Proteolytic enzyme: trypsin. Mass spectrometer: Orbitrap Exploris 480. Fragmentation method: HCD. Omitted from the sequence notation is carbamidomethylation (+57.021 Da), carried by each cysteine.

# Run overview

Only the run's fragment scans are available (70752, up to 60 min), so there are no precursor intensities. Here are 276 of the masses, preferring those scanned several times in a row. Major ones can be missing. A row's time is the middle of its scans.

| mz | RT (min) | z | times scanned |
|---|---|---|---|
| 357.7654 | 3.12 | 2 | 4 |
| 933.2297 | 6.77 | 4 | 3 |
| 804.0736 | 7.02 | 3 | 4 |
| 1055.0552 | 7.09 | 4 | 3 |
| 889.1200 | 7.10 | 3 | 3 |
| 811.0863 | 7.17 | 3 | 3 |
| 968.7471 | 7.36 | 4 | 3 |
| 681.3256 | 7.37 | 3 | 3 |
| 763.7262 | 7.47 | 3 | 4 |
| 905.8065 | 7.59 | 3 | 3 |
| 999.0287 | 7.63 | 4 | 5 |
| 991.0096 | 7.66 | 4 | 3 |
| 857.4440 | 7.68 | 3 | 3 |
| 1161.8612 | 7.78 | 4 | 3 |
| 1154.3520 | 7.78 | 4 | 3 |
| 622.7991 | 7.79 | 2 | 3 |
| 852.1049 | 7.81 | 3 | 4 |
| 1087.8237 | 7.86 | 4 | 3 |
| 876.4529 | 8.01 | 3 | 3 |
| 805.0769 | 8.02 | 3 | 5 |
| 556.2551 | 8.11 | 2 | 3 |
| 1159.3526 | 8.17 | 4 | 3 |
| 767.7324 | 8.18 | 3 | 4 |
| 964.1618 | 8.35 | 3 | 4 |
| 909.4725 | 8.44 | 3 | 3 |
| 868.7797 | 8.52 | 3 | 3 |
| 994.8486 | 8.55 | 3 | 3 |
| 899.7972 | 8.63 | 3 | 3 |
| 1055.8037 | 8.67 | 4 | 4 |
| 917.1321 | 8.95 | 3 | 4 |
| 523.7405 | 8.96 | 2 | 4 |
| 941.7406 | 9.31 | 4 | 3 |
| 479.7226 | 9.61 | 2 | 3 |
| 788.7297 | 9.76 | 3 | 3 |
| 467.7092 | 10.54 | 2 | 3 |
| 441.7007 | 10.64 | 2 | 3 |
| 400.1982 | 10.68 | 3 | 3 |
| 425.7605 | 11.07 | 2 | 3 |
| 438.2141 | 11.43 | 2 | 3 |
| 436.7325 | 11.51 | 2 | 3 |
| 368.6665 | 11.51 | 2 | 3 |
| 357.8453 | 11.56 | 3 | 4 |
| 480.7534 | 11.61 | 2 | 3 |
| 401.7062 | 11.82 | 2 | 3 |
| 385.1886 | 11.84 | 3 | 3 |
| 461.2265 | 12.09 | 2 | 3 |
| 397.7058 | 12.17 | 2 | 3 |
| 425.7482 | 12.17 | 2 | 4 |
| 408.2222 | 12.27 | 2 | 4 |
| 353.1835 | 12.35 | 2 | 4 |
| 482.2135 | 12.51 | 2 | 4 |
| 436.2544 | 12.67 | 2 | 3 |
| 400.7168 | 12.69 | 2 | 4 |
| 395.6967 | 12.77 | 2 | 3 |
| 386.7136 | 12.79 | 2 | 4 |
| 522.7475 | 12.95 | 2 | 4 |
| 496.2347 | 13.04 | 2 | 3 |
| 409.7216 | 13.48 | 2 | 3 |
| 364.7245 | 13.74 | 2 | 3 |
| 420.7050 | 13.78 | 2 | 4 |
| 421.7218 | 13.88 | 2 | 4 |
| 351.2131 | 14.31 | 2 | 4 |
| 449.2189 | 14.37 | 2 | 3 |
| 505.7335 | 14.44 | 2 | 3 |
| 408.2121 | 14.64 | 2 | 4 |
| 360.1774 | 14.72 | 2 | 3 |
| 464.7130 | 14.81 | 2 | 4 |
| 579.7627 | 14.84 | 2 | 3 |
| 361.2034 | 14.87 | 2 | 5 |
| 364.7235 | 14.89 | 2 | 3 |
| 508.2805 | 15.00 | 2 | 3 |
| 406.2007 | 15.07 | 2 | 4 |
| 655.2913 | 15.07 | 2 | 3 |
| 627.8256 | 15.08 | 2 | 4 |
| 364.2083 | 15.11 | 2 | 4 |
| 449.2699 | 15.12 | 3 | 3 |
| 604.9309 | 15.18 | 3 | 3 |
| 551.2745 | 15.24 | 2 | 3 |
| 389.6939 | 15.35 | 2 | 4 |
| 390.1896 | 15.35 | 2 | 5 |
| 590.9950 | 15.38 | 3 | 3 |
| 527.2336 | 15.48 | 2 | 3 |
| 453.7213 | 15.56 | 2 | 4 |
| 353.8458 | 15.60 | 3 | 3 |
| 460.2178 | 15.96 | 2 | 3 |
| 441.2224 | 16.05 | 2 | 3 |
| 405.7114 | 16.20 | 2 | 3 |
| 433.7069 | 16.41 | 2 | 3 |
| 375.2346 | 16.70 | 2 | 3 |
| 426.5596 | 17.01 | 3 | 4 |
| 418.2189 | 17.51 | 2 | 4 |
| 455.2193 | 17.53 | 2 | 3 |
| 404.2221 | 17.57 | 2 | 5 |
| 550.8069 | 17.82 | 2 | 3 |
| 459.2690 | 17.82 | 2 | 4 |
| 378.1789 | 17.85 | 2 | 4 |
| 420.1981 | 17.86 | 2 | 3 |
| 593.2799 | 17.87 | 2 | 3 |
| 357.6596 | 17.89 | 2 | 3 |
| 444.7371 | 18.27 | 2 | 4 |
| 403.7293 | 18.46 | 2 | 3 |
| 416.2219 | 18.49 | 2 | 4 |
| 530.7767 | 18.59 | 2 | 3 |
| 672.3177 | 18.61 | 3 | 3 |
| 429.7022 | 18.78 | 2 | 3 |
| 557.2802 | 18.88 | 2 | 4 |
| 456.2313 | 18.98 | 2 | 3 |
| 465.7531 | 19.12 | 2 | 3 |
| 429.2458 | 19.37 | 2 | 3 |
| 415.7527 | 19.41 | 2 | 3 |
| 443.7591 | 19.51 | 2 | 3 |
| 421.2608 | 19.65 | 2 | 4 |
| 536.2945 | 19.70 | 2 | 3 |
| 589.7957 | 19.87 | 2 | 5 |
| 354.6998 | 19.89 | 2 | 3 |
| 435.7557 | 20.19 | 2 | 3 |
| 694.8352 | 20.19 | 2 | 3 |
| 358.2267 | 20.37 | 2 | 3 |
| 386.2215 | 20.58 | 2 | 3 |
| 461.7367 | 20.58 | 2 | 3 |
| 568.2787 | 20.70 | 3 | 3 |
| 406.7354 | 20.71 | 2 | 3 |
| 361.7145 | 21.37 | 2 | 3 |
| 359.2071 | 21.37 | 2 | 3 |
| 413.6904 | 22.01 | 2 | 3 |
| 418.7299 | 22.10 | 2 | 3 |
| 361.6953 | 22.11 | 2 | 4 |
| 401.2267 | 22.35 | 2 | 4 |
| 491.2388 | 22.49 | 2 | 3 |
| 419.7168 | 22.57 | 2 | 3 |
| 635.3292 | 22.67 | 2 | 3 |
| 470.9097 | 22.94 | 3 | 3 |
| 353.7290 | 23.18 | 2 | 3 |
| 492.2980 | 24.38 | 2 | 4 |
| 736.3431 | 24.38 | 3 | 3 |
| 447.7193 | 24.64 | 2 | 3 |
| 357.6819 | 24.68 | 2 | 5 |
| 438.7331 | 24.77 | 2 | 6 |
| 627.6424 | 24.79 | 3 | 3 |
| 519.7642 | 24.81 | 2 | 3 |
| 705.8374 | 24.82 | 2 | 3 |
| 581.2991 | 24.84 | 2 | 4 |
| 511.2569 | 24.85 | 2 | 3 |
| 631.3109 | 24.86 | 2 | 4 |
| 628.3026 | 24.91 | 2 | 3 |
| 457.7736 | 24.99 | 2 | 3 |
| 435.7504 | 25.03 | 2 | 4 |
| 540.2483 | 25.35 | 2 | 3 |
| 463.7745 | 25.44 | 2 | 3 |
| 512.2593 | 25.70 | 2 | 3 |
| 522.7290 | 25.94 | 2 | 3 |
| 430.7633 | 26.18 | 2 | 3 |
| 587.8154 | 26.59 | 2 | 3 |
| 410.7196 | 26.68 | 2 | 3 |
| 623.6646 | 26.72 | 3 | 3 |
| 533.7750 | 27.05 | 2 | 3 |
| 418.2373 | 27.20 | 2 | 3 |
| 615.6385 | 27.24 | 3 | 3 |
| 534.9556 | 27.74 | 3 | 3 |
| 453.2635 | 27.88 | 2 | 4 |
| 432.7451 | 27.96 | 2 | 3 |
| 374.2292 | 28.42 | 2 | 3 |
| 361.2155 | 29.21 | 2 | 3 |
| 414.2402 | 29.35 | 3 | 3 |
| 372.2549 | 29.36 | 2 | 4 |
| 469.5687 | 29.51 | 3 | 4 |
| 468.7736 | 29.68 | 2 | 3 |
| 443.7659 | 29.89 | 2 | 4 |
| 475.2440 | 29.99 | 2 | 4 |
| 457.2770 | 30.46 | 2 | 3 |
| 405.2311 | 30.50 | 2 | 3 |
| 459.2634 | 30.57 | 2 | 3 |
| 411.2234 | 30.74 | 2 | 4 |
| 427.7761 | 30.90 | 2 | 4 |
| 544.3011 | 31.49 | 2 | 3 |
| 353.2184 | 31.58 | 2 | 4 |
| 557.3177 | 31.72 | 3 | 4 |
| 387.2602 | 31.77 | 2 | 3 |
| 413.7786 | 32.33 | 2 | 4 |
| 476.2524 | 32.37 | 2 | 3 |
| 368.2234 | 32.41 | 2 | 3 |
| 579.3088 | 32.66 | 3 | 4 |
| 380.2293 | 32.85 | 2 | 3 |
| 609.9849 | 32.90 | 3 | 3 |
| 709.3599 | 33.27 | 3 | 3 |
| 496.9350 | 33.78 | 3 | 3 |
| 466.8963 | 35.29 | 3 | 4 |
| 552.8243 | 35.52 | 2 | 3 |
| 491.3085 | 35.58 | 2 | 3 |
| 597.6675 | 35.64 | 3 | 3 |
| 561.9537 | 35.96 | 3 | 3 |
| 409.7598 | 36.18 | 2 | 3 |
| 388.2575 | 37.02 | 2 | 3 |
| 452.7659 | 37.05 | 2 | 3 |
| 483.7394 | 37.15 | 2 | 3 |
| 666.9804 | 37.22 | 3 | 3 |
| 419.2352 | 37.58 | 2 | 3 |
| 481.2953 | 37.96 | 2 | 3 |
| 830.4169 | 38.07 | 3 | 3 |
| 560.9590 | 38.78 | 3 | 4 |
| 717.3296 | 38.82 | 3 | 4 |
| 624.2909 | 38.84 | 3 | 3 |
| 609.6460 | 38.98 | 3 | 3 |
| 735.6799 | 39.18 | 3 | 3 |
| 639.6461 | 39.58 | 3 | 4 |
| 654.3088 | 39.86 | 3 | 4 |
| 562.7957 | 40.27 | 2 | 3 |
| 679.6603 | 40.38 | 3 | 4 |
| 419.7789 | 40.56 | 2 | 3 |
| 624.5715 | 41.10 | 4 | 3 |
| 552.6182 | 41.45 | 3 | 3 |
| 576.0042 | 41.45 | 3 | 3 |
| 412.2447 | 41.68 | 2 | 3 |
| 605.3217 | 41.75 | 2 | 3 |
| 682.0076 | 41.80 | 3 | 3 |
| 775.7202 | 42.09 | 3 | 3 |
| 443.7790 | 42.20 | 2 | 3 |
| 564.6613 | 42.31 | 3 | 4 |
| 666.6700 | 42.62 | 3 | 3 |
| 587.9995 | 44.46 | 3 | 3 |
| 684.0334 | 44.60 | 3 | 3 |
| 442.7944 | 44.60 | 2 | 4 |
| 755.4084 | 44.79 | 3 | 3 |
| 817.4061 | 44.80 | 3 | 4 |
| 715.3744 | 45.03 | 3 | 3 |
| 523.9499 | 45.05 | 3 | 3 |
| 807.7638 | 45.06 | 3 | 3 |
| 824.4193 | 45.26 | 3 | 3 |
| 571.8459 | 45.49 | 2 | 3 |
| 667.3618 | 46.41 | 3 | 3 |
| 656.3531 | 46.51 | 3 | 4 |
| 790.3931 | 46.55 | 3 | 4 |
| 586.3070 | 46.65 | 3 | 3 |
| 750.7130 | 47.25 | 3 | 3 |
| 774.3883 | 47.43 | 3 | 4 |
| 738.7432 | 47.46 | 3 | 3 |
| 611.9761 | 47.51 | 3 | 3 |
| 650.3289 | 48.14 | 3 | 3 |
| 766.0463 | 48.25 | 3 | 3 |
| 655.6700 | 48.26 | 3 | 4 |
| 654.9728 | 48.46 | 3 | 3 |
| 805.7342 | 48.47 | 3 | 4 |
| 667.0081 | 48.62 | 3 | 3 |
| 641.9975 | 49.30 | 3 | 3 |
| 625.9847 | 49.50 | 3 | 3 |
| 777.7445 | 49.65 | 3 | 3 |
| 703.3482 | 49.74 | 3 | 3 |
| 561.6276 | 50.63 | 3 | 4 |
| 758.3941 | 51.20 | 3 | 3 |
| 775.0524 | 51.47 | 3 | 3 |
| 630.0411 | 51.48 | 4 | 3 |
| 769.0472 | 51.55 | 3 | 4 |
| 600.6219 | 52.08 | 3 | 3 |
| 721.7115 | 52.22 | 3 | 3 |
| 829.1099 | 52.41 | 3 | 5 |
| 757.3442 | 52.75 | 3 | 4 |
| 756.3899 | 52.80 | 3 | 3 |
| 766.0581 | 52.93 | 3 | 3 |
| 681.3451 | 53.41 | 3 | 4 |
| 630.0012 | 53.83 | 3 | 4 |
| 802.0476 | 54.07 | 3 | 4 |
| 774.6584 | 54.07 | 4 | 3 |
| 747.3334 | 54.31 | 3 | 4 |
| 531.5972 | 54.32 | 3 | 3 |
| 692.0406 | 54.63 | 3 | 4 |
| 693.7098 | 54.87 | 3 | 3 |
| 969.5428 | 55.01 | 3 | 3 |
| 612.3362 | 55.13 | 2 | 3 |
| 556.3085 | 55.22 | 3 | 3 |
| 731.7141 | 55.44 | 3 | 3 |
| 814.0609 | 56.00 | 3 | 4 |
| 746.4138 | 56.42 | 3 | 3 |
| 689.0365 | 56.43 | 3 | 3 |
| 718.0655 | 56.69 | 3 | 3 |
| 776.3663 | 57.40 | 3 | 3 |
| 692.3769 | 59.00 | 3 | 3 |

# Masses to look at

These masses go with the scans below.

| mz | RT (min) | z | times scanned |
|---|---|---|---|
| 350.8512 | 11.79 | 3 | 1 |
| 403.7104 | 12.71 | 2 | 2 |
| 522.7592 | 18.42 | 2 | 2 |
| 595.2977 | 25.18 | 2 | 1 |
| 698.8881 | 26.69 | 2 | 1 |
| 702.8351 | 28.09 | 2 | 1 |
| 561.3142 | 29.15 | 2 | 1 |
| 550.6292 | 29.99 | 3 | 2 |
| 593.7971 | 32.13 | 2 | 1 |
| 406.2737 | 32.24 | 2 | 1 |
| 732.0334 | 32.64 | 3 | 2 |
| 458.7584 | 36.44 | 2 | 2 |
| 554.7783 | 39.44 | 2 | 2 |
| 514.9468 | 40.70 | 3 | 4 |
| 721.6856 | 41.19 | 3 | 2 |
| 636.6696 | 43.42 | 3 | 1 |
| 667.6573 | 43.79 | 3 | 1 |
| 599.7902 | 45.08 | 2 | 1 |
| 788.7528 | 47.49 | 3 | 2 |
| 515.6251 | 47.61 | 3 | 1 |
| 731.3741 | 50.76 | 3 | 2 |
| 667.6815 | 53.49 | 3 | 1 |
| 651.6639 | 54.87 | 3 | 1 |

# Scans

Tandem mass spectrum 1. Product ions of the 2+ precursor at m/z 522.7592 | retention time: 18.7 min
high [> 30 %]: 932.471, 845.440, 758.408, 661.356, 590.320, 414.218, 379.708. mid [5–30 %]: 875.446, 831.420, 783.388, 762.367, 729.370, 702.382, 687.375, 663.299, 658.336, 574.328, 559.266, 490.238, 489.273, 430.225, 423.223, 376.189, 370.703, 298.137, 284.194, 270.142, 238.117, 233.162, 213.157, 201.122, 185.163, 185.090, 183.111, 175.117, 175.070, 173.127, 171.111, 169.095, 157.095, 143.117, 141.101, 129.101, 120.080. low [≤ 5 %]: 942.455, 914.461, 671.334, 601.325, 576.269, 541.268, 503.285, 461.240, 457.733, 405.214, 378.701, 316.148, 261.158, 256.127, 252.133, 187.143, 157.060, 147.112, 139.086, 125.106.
Peak labels: {"147.112": "y1 +K", "430.225": "y4 +GPE", "559.266": "y5 +E", "658.336": "y6 +V", "729.370": "y7 +A", "316.148": "b3 +DSI", "129.101": "y1-H2O", "298.137": "b3-H2O", "175.070": "a2"}
Match: DSIAVEGPEK (confidence 90%)

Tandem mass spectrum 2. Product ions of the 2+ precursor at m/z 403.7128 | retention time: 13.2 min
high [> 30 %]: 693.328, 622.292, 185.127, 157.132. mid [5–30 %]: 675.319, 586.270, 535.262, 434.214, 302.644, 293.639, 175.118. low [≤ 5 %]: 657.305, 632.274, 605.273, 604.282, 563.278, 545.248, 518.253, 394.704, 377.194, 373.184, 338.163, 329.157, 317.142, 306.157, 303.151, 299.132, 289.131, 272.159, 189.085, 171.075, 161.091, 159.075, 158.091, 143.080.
Peak labels: {"175.118": "y1 +R", "306.157": "y2 +M", "377.194": "y3 +A", "434.214": "y4 +G", "535.262": "y5 +T", "622.292": "y6 +S", "693.328": "y7 +A", "185.127": "b2 +LA", "272.159": "b3 +S", "158.091": "y1-NH3", "289.131": "y2-NH3", "604.282": "y6-H2O", "302.644": "y6-H2O^2+", "675.319": "y7-H2O", "338.163": "y7-H2O^2+", "157.132": "a2", "394.704": "prec-H2O^2+", "159.075": "internal-AS", "161.091": "internal-ST-CO", "171.075": "internal-ST-H2O", "189.085": "internal-ST", "317.142": "internal-ASTG"}
Match: LASTGAMR (confidence 99%)

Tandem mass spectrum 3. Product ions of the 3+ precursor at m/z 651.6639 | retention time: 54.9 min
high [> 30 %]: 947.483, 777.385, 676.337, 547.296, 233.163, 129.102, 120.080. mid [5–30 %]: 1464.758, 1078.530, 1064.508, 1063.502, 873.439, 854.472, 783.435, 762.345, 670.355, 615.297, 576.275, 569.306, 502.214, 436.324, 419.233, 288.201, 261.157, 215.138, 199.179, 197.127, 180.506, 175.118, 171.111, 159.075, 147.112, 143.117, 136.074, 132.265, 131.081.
Peak labels: {"175.118": "y1 +R", "288.201": "y2 +I", "547.296": "y4 +QM", "676.337": "y5 +E", "777.385": "y6 +T", "947.483": "y8 +GL", "1078.530": "y9 +M", "261.157": "b2 +FL", "1063.502": "b9", "873.439": "y7-NH3", "233.163": "a2", "143.117": "internal-GL-CO", "171.111": "internal-GL", "197.127": "internal-LT-H2O", "215.138": "internal-LT", "120.080": "Imm-F"}
Match: FLDEKEIMGLTEQMIR (confidence 99%)

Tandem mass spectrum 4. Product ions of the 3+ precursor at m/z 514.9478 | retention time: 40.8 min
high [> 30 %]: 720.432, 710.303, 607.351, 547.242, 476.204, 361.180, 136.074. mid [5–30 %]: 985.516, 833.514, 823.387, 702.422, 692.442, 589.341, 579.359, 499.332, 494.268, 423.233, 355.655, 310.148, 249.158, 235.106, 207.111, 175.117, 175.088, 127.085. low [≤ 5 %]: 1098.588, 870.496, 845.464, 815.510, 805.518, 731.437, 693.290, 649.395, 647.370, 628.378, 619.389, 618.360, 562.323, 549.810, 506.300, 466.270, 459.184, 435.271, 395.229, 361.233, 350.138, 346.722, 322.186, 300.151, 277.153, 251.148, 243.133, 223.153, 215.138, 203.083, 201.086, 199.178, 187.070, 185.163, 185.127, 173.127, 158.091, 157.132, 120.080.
Peak labels: {"175.117": "y1 +R", "361.180": "y3 +GE", "476.204": "y4 +D", "547.242": "y5 +A", "710.303": "y6 +Y", "355.655": "y6^2+", "823.387": "y7 +L", "310.148": "b3 +TAH", "423.233": "b4 +I", "494.268": "b5 +A", "607.351": "b6 +L", "720.432": "b7 +L", "833.514": "b8 +L", "158.091": "y1-NH3", "459.184": "y4-NH3", "589.341": "b6-H2O", "702.422": "b7-H2O", "815.510": "b8-H2O", "466.270": "a5", "579.359": "a6", "692.442": "a7", "805.518": "a8", "157.132": "internal-IA-CO", "185.127": "internal-IA", "187.070": "internal-AD", "207.111": "internal-YA-CO", "223.153": "internal-HI-CO", "235.106": "internal-YA", "249.158": "internal-LY-CO", "251.148": "internal-HI", "277.153": "internal-LY", "322.186": "internal-AHI", "136.074": "Imm-Y"}
Match: TAHIALLLYADGER (confidence 99%)

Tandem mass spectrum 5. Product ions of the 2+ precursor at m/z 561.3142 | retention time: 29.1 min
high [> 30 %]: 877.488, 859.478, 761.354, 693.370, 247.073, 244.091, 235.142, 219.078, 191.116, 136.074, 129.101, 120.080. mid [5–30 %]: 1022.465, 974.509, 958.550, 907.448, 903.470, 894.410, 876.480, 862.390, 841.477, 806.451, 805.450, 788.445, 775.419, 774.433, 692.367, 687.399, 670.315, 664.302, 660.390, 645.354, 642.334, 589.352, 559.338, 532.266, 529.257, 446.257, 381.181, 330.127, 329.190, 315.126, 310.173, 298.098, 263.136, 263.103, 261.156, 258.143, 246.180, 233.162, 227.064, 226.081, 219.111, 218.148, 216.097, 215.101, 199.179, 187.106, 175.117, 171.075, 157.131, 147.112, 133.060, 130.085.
Peak labels: {"147.112": "y1 +K", "218.148": "y2 +A", "446.257": "y4 +DI", "559.338": "y5 +L", "687.399": "y6 +Q", "788.445": "y7 +T", "859.478": "y8 +A", "958.550": "y9 +V", "263.136": "b2 +YV", "129.101": "y1-H2O", "130.085": "y1-NH3", "841.477": "y8-H2O", "235.142": "a2", "136.074": "Imm-Y"}
Match: YVATQLDIAK (confidence 99%)

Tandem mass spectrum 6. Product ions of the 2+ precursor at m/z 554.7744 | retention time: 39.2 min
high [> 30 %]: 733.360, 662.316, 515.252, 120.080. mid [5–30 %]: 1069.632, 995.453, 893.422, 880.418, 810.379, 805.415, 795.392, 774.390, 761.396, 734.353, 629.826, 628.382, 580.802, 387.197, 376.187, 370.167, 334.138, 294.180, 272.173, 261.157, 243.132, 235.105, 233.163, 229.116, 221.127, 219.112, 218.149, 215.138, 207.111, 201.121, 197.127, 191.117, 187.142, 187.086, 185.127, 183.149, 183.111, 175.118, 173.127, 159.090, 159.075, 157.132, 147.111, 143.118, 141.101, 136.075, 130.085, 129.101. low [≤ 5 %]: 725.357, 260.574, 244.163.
Peak labels: {"175.118": "y1 +R", "387.197": "y3 +PD", "515.252": "y5 +GA", "662.316": "y6 +F", "733.360": "y7 +A", "880.418": "y8 +F", "995.453": "y9 +D", "229.116": "b2 +ID", "376.187": "b3 +F", "370.167": "y3-NH3", "201.121": "a2", "191.117": "internal-FA-CO", "219.112": "internal-FA", "334.138": "internal-DFA", "120.080": "Imm-F"}
Match: IDFAFGAPDR (confidence 99%)

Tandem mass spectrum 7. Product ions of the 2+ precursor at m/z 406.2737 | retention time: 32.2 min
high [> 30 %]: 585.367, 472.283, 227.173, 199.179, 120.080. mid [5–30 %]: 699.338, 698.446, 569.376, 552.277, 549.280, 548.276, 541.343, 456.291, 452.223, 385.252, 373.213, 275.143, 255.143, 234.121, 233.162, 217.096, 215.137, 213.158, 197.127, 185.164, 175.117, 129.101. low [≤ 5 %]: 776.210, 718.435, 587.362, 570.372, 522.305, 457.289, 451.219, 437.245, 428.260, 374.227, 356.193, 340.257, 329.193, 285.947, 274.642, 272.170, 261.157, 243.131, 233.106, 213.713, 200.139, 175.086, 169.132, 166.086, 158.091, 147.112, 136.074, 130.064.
Peak labels: {"175.117": "y1 +R", "272.170": "y2 +P", "373.213": "y3 +T", "472.283": "y4 +V", "585.367": "y5 +L", "698.446": "y6 +L", "227.173": "b2 +LL", "340.257": "b3 +L", "158.091": "y1-NH3", "255.143": "y2-NH3", "356.193": "y3-NH3", "199.179": "a2", "185.164": "internal-LV-CO", "213.158": "internal-LV"}
Match: LLLVTPR (confidence 85%)

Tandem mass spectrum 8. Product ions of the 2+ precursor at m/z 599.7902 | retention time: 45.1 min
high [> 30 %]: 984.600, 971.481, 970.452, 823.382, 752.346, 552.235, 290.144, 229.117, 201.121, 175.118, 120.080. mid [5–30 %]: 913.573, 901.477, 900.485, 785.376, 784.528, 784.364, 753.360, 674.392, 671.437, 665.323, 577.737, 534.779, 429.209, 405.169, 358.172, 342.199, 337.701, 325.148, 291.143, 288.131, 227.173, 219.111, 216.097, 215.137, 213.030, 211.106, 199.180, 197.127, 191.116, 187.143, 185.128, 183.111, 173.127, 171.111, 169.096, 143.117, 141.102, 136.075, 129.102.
Peak labels: {"175.118": "y1 +R", "290.144": "y2 +D", "405.169": "y3 +N[Deamidated]", "552.235": "y4 +F", "665.323": "y5 +L", "752.346": "y6 +S", "823.382": "y7 +A", "970.452": "y8 +F", "229.117": "b2 +EV", "211.106": "b2-H2O", "358.172": "b3-H2O", "429.209": "b4-H2O", "201.121": "a2", "191.116": "internal-FA-CO", "219.111": "internal-FA", "120.080": "Imm-F"}
Match: EVFASLFN[Deamidated]DR (confidence 99%)

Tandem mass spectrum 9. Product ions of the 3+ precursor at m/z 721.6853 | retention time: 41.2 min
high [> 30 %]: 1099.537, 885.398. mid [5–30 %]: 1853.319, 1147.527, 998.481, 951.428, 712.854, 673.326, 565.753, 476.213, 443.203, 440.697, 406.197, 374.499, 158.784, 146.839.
Peak labels: {"673.326": "y5", "885.398": "y7 +PD", "443.203": "y7^2+", "998.481": "y8 +L", "1099.537": "y9 +T", "440.697": "b8^2+", "951.428": "b9 +A", "476.213": "b9^2+", "1147.527": "b11-H2O"}
Match: VHTEANNNALTLPDYFTSR (confidence 90%)

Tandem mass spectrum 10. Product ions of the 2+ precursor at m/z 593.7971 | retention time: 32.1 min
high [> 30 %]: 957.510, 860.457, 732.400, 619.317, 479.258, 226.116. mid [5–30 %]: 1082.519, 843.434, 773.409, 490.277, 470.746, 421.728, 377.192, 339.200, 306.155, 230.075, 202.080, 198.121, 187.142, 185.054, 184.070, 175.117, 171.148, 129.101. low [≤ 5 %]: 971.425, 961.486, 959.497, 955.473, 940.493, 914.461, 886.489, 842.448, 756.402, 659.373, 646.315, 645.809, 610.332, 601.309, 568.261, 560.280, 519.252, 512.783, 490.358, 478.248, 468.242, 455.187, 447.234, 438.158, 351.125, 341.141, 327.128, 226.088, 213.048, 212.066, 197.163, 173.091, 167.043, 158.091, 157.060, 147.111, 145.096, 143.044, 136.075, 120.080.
Peak labels: {"175.117": "y1 +R", "306.155": "y2 +M", "377.192": "y3 +A", "490.277": "y4 +L", "619.317": "y5 +E", "732.400": "y6 +L", "860.457": "y7 +Q", "957.510": "y8 +P", "479.258": "y8^2+", "230.075": "b2 +ND", "327.128": "b3 +P", "455.187": "b4 +Q", "568.261": "b5 +L", "158.091": "y1-NH3", "601.309": "y5-H2O", "842.448": "y7-H2O", "843.434": "y7-NH3", "421.728": "y7-H2O^2+", "470.746": "y8-NH3^2+", "212.066": "b2-H2O", "213.048": "b2-NH3", "438.158": "b4-NH3", "202.080": "a2", "198.121": "internal-PQ-CO", "226.116": "internal-PQ", "339.200": "internal-PQL", "341.141": "internal-DPQ", "468.242": "internal-PQLE"}
Match: NDPQLELAMR (confidence 99%)

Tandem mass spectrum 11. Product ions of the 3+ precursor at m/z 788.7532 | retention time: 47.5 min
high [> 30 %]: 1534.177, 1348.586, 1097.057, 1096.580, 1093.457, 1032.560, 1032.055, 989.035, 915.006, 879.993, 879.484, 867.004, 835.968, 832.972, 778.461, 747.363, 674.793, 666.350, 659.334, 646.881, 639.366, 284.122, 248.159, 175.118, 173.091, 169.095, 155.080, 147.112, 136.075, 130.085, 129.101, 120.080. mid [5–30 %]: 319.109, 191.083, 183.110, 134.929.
Peak labels: {"147.112": "y1 +K", "248.159": "y2 +T", "778.461": "y14^2+", "835.968": "y15^2+ +D", "879.484": "y16^2+ +S", "915.006": "y17^2+ +A", "1032.055": "y19^2+ +SF", "1096.580": "y20^2+ +E", "173.091": "b2 +AT", "129.101": "y1-H2O", "130.085": "y1-NH3", "155.080": "b2-H2O", "284.122": "b3-H2O", "120.080": "Imm-F", "136.075": "Imm-Y", "879.993": "y16^2+ iso1", "1032.560": "y19^2+ iso1"}
Match: ATESFASDPILYRPVAVALDTK (confidence 90%)

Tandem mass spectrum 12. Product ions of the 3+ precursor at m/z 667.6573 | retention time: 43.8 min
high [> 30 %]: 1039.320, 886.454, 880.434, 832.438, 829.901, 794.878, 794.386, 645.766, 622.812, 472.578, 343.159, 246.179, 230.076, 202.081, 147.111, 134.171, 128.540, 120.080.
Peak labels: {"147.111": "y1 +K", "246.179": "y2 +V", "832.438": "y7", "622.812": "y10^2+ +HQF", "794.386": "y13^2+ +DVE", "829.901": "y14^2+ +A", "886.454": "y15^2+ +I", "230.076": "b2 +ND", "343.159": "b3 +I", "202.081": "a2", "120.080": "Imm-F"}
Match: NDIADVEHQFLSEQD[Methyl]VK (confidence 25%) / NDIADVEHQFLSE[Methyl]QDVK (confidence 15%)
Localization is not certain.

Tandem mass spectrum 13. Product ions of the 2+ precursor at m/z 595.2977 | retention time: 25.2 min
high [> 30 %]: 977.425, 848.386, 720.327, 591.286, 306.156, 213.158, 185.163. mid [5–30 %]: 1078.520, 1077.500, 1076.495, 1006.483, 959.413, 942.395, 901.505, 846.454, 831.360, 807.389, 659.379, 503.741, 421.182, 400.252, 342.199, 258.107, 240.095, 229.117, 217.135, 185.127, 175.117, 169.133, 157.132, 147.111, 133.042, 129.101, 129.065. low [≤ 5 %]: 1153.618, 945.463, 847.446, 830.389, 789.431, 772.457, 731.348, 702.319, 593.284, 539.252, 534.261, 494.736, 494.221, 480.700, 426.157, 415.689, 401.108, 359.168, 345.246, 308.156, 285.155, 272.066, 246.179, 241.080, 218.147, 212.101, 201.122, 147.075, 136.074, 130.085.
Peak labels: {"175.117": "y1 +R", "306.156": "y2 +M", "421.182": "y3 +D", "534.261": "y4 +L", "591.286": "y5 +G", "720.327": "y6 +E", "848.386": "y7 +Q", "977.425": "y8 +E", "1076.495": "y9 +V", "213.158": "b2 +IV", "342.199": "b3 +E", "702.319": "y6-H2O", "831.360": "y7-NH3", "415.689": "y7-H2O^2+", "959.413": "y8-H2O", "480.700": "y8-NH3^2+", "185.163": "a2", "201.122": "internal-VE-CO", "229.117": "internal-VE", "240.095": "internal-EQ-H2O", "258.107": "internal-EQ", "1077.500": "y9 iso1"}
Match: IVEQEGLDMR (confidence 99%)

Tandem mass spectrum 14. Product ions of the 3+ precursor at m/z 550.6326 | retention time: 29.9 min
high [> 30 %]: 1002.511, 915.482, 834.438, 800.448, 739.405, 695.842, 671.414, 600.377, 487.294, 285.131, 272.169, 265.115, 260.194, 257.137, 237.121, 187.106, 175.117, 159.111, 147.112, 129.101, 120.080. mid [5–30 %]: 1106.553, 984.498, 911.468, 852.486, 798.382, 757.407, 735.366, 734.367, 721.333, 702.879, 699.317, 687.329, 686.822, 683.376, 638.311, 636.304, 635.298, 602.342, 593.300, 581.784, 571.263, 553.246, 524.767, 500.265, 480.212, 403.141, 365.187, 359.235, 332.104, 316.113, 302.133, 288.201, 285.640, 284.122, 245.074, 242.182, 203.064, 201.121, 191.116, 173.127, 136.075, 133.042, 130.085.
Peak labels: {"147.112": "y1 +K", "260.194": "y2 +L", "602.342": "y5 +NID", "739.405": "y6 +H", "852.486": "y7 +L", "683.376": "y12^2+", "285.131": "b2 +HF", "571.263": "b5 +GQT", "699.317": "b6 +Q", "798.382": "b7 +V", "911.468": "b8 +L", "524.767": "b9^2+ +H", "581.784": "b10^2+ +N", "695.842": "b12^2+ +ID", "129.101": "y1-H2O", "130.085": "y1-NH3", "242.182": "y2-H2O", "553.246": "b5-H2O", "687.329": "b12-NH3^2+", "257.137": "a2", "120.080": "Imm-F"}
Match: HFGQTQVLHNIDLK (confidence 99%)

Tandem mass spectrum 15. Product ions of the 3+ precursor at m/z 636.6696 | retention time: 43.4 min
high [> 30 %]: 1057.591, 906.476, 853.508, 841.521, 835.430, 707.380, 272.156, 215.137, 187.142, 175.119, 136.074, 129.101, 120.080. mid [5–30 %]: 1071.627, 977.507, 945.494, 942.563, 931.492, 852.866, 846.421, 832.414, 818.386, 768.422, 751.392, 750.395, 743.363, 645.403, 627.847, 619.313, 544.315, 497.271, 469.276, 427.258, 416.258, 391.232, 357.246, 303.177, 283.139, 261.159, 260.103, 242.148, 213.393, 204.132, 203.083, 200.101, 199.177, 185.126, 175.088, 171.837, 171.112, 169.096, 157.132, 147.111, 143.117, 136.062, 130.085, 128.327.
Peak labels: {"175.119": "y1 +R", "303.177": "y2 +Q", "416.258": "y3 +I", "544.315": "y4 +Q", "707.380": "y5 +Y", "835.430": "y6 +Q", "906.476": "y7 +A", "977.507": "y8 +A", "171.112": "b2 +VA", "242.148": "b3 +A", "469.276": "b5 +LN", "768.422": "b8 +IDA", "931.492": "b9 +Y", "751.392": "b8-NH3", "143.117": "a2", "136.074": "Imm-Y"}
Match: VAALNIDAYAAQYQIQR (confidence 99%)

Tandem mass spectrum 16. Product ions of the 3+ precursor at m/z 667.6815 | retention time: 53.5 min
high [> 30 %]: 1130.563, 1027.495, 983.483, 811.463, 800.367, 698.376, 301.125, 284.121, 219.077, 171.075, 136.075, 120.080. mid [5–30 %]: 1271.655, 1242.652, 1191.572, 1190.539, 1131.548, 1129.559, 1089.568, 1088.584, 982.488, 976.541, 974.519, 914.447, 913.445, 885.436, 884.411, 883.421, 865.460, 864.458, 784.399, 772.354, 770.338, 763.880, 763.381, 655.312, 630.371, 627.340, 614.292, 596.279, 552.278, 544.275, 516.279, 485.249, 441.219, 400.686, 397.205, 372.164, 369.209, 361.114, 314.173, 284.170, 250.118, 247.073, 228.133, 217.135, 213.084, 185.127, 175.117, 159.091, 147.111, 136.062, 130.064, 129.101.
Peak labels: {"147.111": "y1 +K", "284.170": "y2 +H", "627.340": "y5 +TEL", "314.173": "y5^2+", "698.376": "y6 +A", "811.463": "y7 +I", "974.519": "y8 +Y", "1088.584": "y9 +N", "301.125": "b2 +YH", "372.164": "b3 +A", "485.249": "b4 +I", "614.292": "b5 +E", "800.367": "b6 +W", "400.686": "b6^2+", "913.445": "b7 +L", "1027.495": "b8 +N", "1190.539": "b9 +Y", "129.101": "y1-H2O", "596.279": "b5-H2O", "185.127": "internal-AI", "228.133": "internal-LN", "136.075": "Imm-Y", "159.091": "Imm-W"}
Match: YHAIEWLNYIATELHK (confidence 99%)
Likely co-fragmented peptide: DMGGLPDALFVIDVDHER [z=3] - y1 175.117, b2 247.073, b4 361.114, y3 441.219, y5 655.312, y6 770.338, y7 883.421, y8 982.488, y9 1129.559

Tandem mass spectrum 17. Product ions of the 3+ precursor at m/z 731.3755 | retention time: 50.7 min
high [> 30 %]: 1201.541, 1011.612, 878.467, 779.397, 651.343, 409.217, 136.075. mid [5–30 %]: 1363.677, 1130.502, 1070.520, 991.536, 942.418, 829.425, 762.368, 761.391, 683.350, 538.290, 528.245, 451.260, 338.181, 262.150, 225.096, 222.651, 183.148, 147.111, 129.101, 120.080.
Peak labels: {"262.150": "y2 +SR", "409.217": "y3 +F", "651.343": "y5 +EL", "779.397": "y6 +Q", "878.467": "y7 +V", "1363.677": "y12", "225.096": "b2 +SH", "338.181": "b3 +L", "451.260": "b4 +I", "538.290": "b5 +S", "1130.502": "b10", "1201.541": "b11 +A", "761.391": "y6-H2O", "762.368": "y6-NH3", "683.350": "b6-H2O", "528.245": "b9-H2O^2+", "120.080": "Imm-F", "136.075": "Imm-Y"}
Match: SHLISYQEDGALVQELFSR (confidence 90%)

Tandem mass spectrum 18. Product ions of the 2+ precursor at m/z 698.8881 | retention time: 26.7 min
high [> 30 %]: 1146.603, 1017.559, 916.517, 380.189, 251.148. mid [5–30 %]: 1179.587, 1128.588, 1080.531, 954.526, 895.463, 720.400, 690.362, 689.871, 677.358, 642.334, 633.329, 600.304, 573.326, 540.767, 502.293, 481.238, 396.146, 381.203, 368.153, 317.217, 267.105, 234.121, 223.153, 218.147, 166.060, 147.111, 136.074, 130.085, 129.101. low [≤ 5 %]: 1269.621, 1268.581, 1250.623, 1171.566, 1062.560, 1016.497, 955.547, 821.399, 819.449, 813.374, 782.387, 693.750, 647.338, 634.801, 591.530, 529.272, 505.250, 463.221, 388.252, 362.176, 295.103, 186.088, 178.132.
Peak labels: {"147.111": "y1 +K", "218.147": "y2 +A", "317.217": "y3 +V", "388.252": "y4 +A", "502.293": "y5 +N", "573.326": "y6 +A", "720.400": "y7 +F", "819.449": "y8 +V", "916.517": "y9 +P", "1017.559": "y10 +T", "1146.603": "y11 +E", "642.334": "y12^2+ +H", "251.148": "b2 +LH", "380.189": "b3 +E", "481.238": "b4 +T", "677.358": "b6 +PV", "895.463": "b8 +FA", "505.250": "b9^2+ +N", "1080.531": "b10 +A", "540.767": "b10^2+", "1179.587": "b11 +V", "1250.623": "b12 +A", "129.101": "y1-H2O", "130.085": "y1-NH3", "1128.588": "y11-H2O", "633.329": "y12-H2O^2+", "362.176": "b3-H2O", "463.221": "b4-H2O", "223.153": "a2", "689.871": "prec-H2O^2+", "690.362": "prec-NH3^2+", "267.105": "internal-HE", "368.153": "internal-HET", "529.272": "internal-PVFAN", "600.304": "internal-PVFANA"}
Match: LHETPVFANAVAK (confidence 90%)

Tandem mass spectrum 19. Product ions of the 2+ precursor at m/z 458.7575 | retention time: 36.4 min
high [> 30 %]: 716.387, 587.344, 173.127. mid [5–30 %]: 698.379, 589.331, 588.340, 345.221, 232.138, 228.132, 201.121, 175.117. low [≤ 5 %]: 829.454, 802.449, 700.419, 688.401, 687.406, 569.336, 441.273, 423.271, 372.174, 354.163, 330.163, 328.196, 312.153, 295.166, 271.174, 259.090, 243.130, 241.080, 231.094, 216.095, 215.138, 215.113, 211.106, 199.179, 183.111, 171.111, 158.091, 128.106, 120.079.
Peak labels: {"175.117": "y1 +R", "232.138": "y2 +G", "345.221": "y3 +I", "587.344": "y5 +EL", "716.387": "y6 +E", "201.121": "b2 +SL", "330.163": "b3 +E", "158.091": "y1-NH3", "215.113": "y2-NH3", "328.196": "y3-NH3", "441.273": "y4-NH3", "569.336": "y5-H2O", "698.379": "y6-H2O", "183.111": "b2-H2O", "312.153": "b3-H2O", "173.127": "a2", "171.111": "internal-IG", "215.138": "internal-LE-CO", "231.094": "internal-EE-CO", "241.080": "internal-EE-H2O", "243.130": "internal-LE", "259.090": "internal-EE", "354.163": "internal-LEE-H2O", "372.174": "internal-LEE"}
Match: SLEELIGR (confidence 98%)

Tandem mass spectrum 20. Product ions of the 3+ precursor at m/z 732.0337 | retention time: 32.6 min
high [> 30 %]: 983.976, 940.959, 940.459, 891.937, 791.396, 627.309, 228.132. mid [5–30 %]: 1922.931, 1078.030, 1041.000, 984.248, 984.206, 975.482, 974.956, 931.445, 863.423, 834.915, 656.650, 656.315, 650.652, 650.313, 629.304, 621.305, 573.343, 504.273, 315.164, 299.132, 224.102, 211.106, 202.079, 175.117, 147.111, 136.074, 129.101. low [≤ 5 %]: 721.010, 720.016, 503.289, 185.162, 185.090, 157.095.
Peak labels: {"175.117": "y1 +R", "573.343": "y4 +EIR", "629.304": "y10^2+", "791.396": "y13^2+ +PVQ", "834.915": "y14^2+ +S", "863.423": "y15^2+ +G", "891.937": "y16^2+ +G", "940.459": "y17^2+ +P", "627.309": "y17^3+", "983.976": "y18^2+ +S", "656.315": "y18^3+", "1041.000": "y19^2+ +N", "228.132": "b2 +IN", "315.164": "b3 +S", "931.445": "y17-H2O^2+", "974.956": "y18-H2O^2+", "211.106": "b2-NH3", "157.095": "internal-SP-CO", "185.090": "internal-SP", "202.079": "internal-NS", "299.132": "internal-NSP", "136.074": "Imm-Y", "656.650": "y18^3+ iso1", "940.959": "y17^2+ iso1"}
Match: INSPGGSPVQSGYVYDEIRR (confidence 99%)

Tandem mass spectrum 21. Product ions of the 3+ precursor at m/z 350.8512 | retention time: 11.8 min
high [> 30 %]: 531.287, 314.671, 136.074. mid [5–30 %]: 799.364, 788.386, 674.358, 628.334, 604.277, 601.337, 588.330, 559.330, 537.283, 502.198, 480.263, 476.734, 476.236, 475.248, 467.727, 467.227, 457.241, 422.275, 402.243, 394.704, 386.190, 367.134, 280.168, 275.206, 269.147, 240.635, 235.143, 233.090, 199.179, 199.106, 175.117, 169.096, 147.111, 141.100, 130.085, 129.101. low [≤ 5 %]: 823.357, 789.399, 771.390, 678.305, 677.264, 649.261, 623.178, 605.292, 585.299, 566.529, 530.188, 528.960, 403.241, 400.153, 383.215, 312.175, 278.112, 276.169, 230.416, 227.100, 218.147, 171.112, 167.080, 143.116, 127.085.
Peak labels: {"147.111": "y1 +K", "275.206": "y2 +K", "422.275": "y3 +F", "559.330": "y4 +H", "280.168": "y4^2+", "674.358": "y5 +D", "788.386": "y6 +N", "394.704": "y6^2+", "476.236": "y7^2+ +Y", "129.101": "y1-H2O", "130.085": "y1-NH3", "771.390": "y6-NH3", "386.190": "y6-NH3^2+", "467.227": "y7-H2O^2+", "467.727": "y7-NH3^2+", "235.143": "a2", "367.134": "internal-NDH", "136.074": "Imm-Y", "476.734": "y7^2+ iso1"}
Match: VYNDHFKK (confidence 99%)

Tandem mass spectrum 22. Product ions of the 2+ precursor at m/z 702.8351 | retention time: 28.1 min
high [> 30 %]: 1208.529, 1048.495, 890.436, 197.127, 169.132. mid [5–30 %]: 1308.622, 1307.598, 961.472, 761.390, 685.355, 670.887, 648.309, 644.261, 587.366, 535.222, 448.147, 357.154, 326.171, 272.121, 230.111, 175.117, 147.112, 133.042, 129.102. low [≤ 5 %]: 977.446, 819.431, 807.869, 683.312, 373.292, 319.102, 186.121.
Peak labels: {"175.117": "y1 +R", "535.222": "y4 +CAE", "648.309": "y5 +I", "761.390": "y6 +I", "890.436": "y7 +E", "961.472": "y8 +A", "1048.495": "y9 +S", "1208.529": "y10 +C", "1307.598": "y11 +V", "197.127": "b2 +PV", "357.154": "b3 +C", "644.261": "b6 +SAE", "169.132": "a2", "319.102": "internal-CSA", "448.147": "internal-CSAE", "133.042": "Imm-C(cam)"}
Match: PVCSAEIICAER (confidence 99%)

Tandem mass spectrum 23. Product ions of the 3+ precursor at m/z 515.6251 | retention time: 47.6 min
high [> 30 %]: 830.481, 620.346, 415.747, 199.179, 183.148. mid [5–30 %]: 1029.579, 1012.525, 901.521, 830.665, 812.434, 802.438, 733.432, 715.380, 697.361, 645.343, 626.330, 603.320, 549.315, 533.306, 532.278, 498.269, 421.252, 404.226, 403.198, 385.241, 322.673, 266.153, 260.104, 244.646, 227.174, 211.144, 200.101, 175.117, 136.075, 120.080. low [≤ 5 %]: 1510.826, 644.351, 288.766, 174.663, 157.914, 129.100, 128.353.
Peak labels: {"175.117": "y1 +R", "421.252": "y3 +FV", "549.315": "y4 +Q", "620.346": "y5 +A", "733.432": "y6 +I", "830.481": "y7 +P", "415.747": "y7^2+", "901.521": "y8 +A", "1029.579": "y9 +Q", "227.174": "b2 +LL", "385.241": "b4 +GT", "644.351": "b6 +MQ", "715.380": "b7 +A", "812.434": "b8 +P", "404.226": "y3-NH3", "532.278": "y4-NH3", "603.320": "y5-NH3", "498.269": "b5-H2O", "626.330": "b6-H2O", "697.361": "b7-H2O", "199.179": "a2", "183.148": "internal-PI-CO", "200.101": "internal-QA", "211.144": "internal-PI", "260.104": "internal-MQ", "403.198": "internal-LGTM", "120.080": "Imm-F"}
Match: LLGTMQAPIAQFVR (confidence 99%)

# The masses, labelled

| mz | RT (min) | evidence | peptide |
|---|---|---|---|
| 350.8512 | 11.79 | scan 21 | VYNDHFKK |
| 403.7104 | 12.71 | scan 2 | LASTGAMR |
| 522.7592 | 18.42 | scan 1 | DSIAVEGPEK |
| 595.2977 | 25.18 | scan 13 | IVEQEGLDMR |
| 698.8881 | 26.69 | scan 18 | LHETPVFANAVAK |
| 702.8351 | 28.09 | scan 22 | PVCSAEIICAER |
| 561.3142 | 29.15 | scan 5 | YVATQLDIAK |
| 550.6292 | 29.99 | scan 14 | HFGQTQVLHNIDLK |
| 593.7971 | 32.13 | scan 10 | NDPQLELAMR |
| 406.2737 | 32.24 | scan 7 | LLLVTPR |
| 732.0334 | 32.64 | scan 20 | INSPGGSPVQSGYVYDEIRR |
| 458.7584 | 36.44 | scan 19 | SLEELIGR |
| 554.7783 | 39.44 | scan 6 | IDFAFGAPDR |
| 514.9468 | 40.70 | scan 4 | TAHIALLLYADGER |
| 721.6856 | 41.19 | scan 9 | VHTEANNNALTLPDYFTSR |
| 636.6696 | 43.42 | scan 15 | VAALNIDAYAAQYQIQR |
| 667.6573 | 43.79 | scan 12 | NDIADVEHQFLSEQD[Methyl]VK (only a guess) |
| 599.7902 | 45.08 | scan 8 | EVFASLFN[Deamidated]DR |
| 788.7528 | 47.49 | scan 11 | ATESFASDPILYRPVAVALDTK |
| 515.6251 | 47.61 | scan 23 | LLGTMQAPIAQFVR |
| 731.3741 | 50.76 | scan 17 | SHLISYQEDGALVQELFSR |
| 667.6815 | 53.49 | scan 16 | YHAIEWLNYIATELHK |
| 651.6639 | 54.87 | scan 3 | FLDEKEIMGLTEQMIR |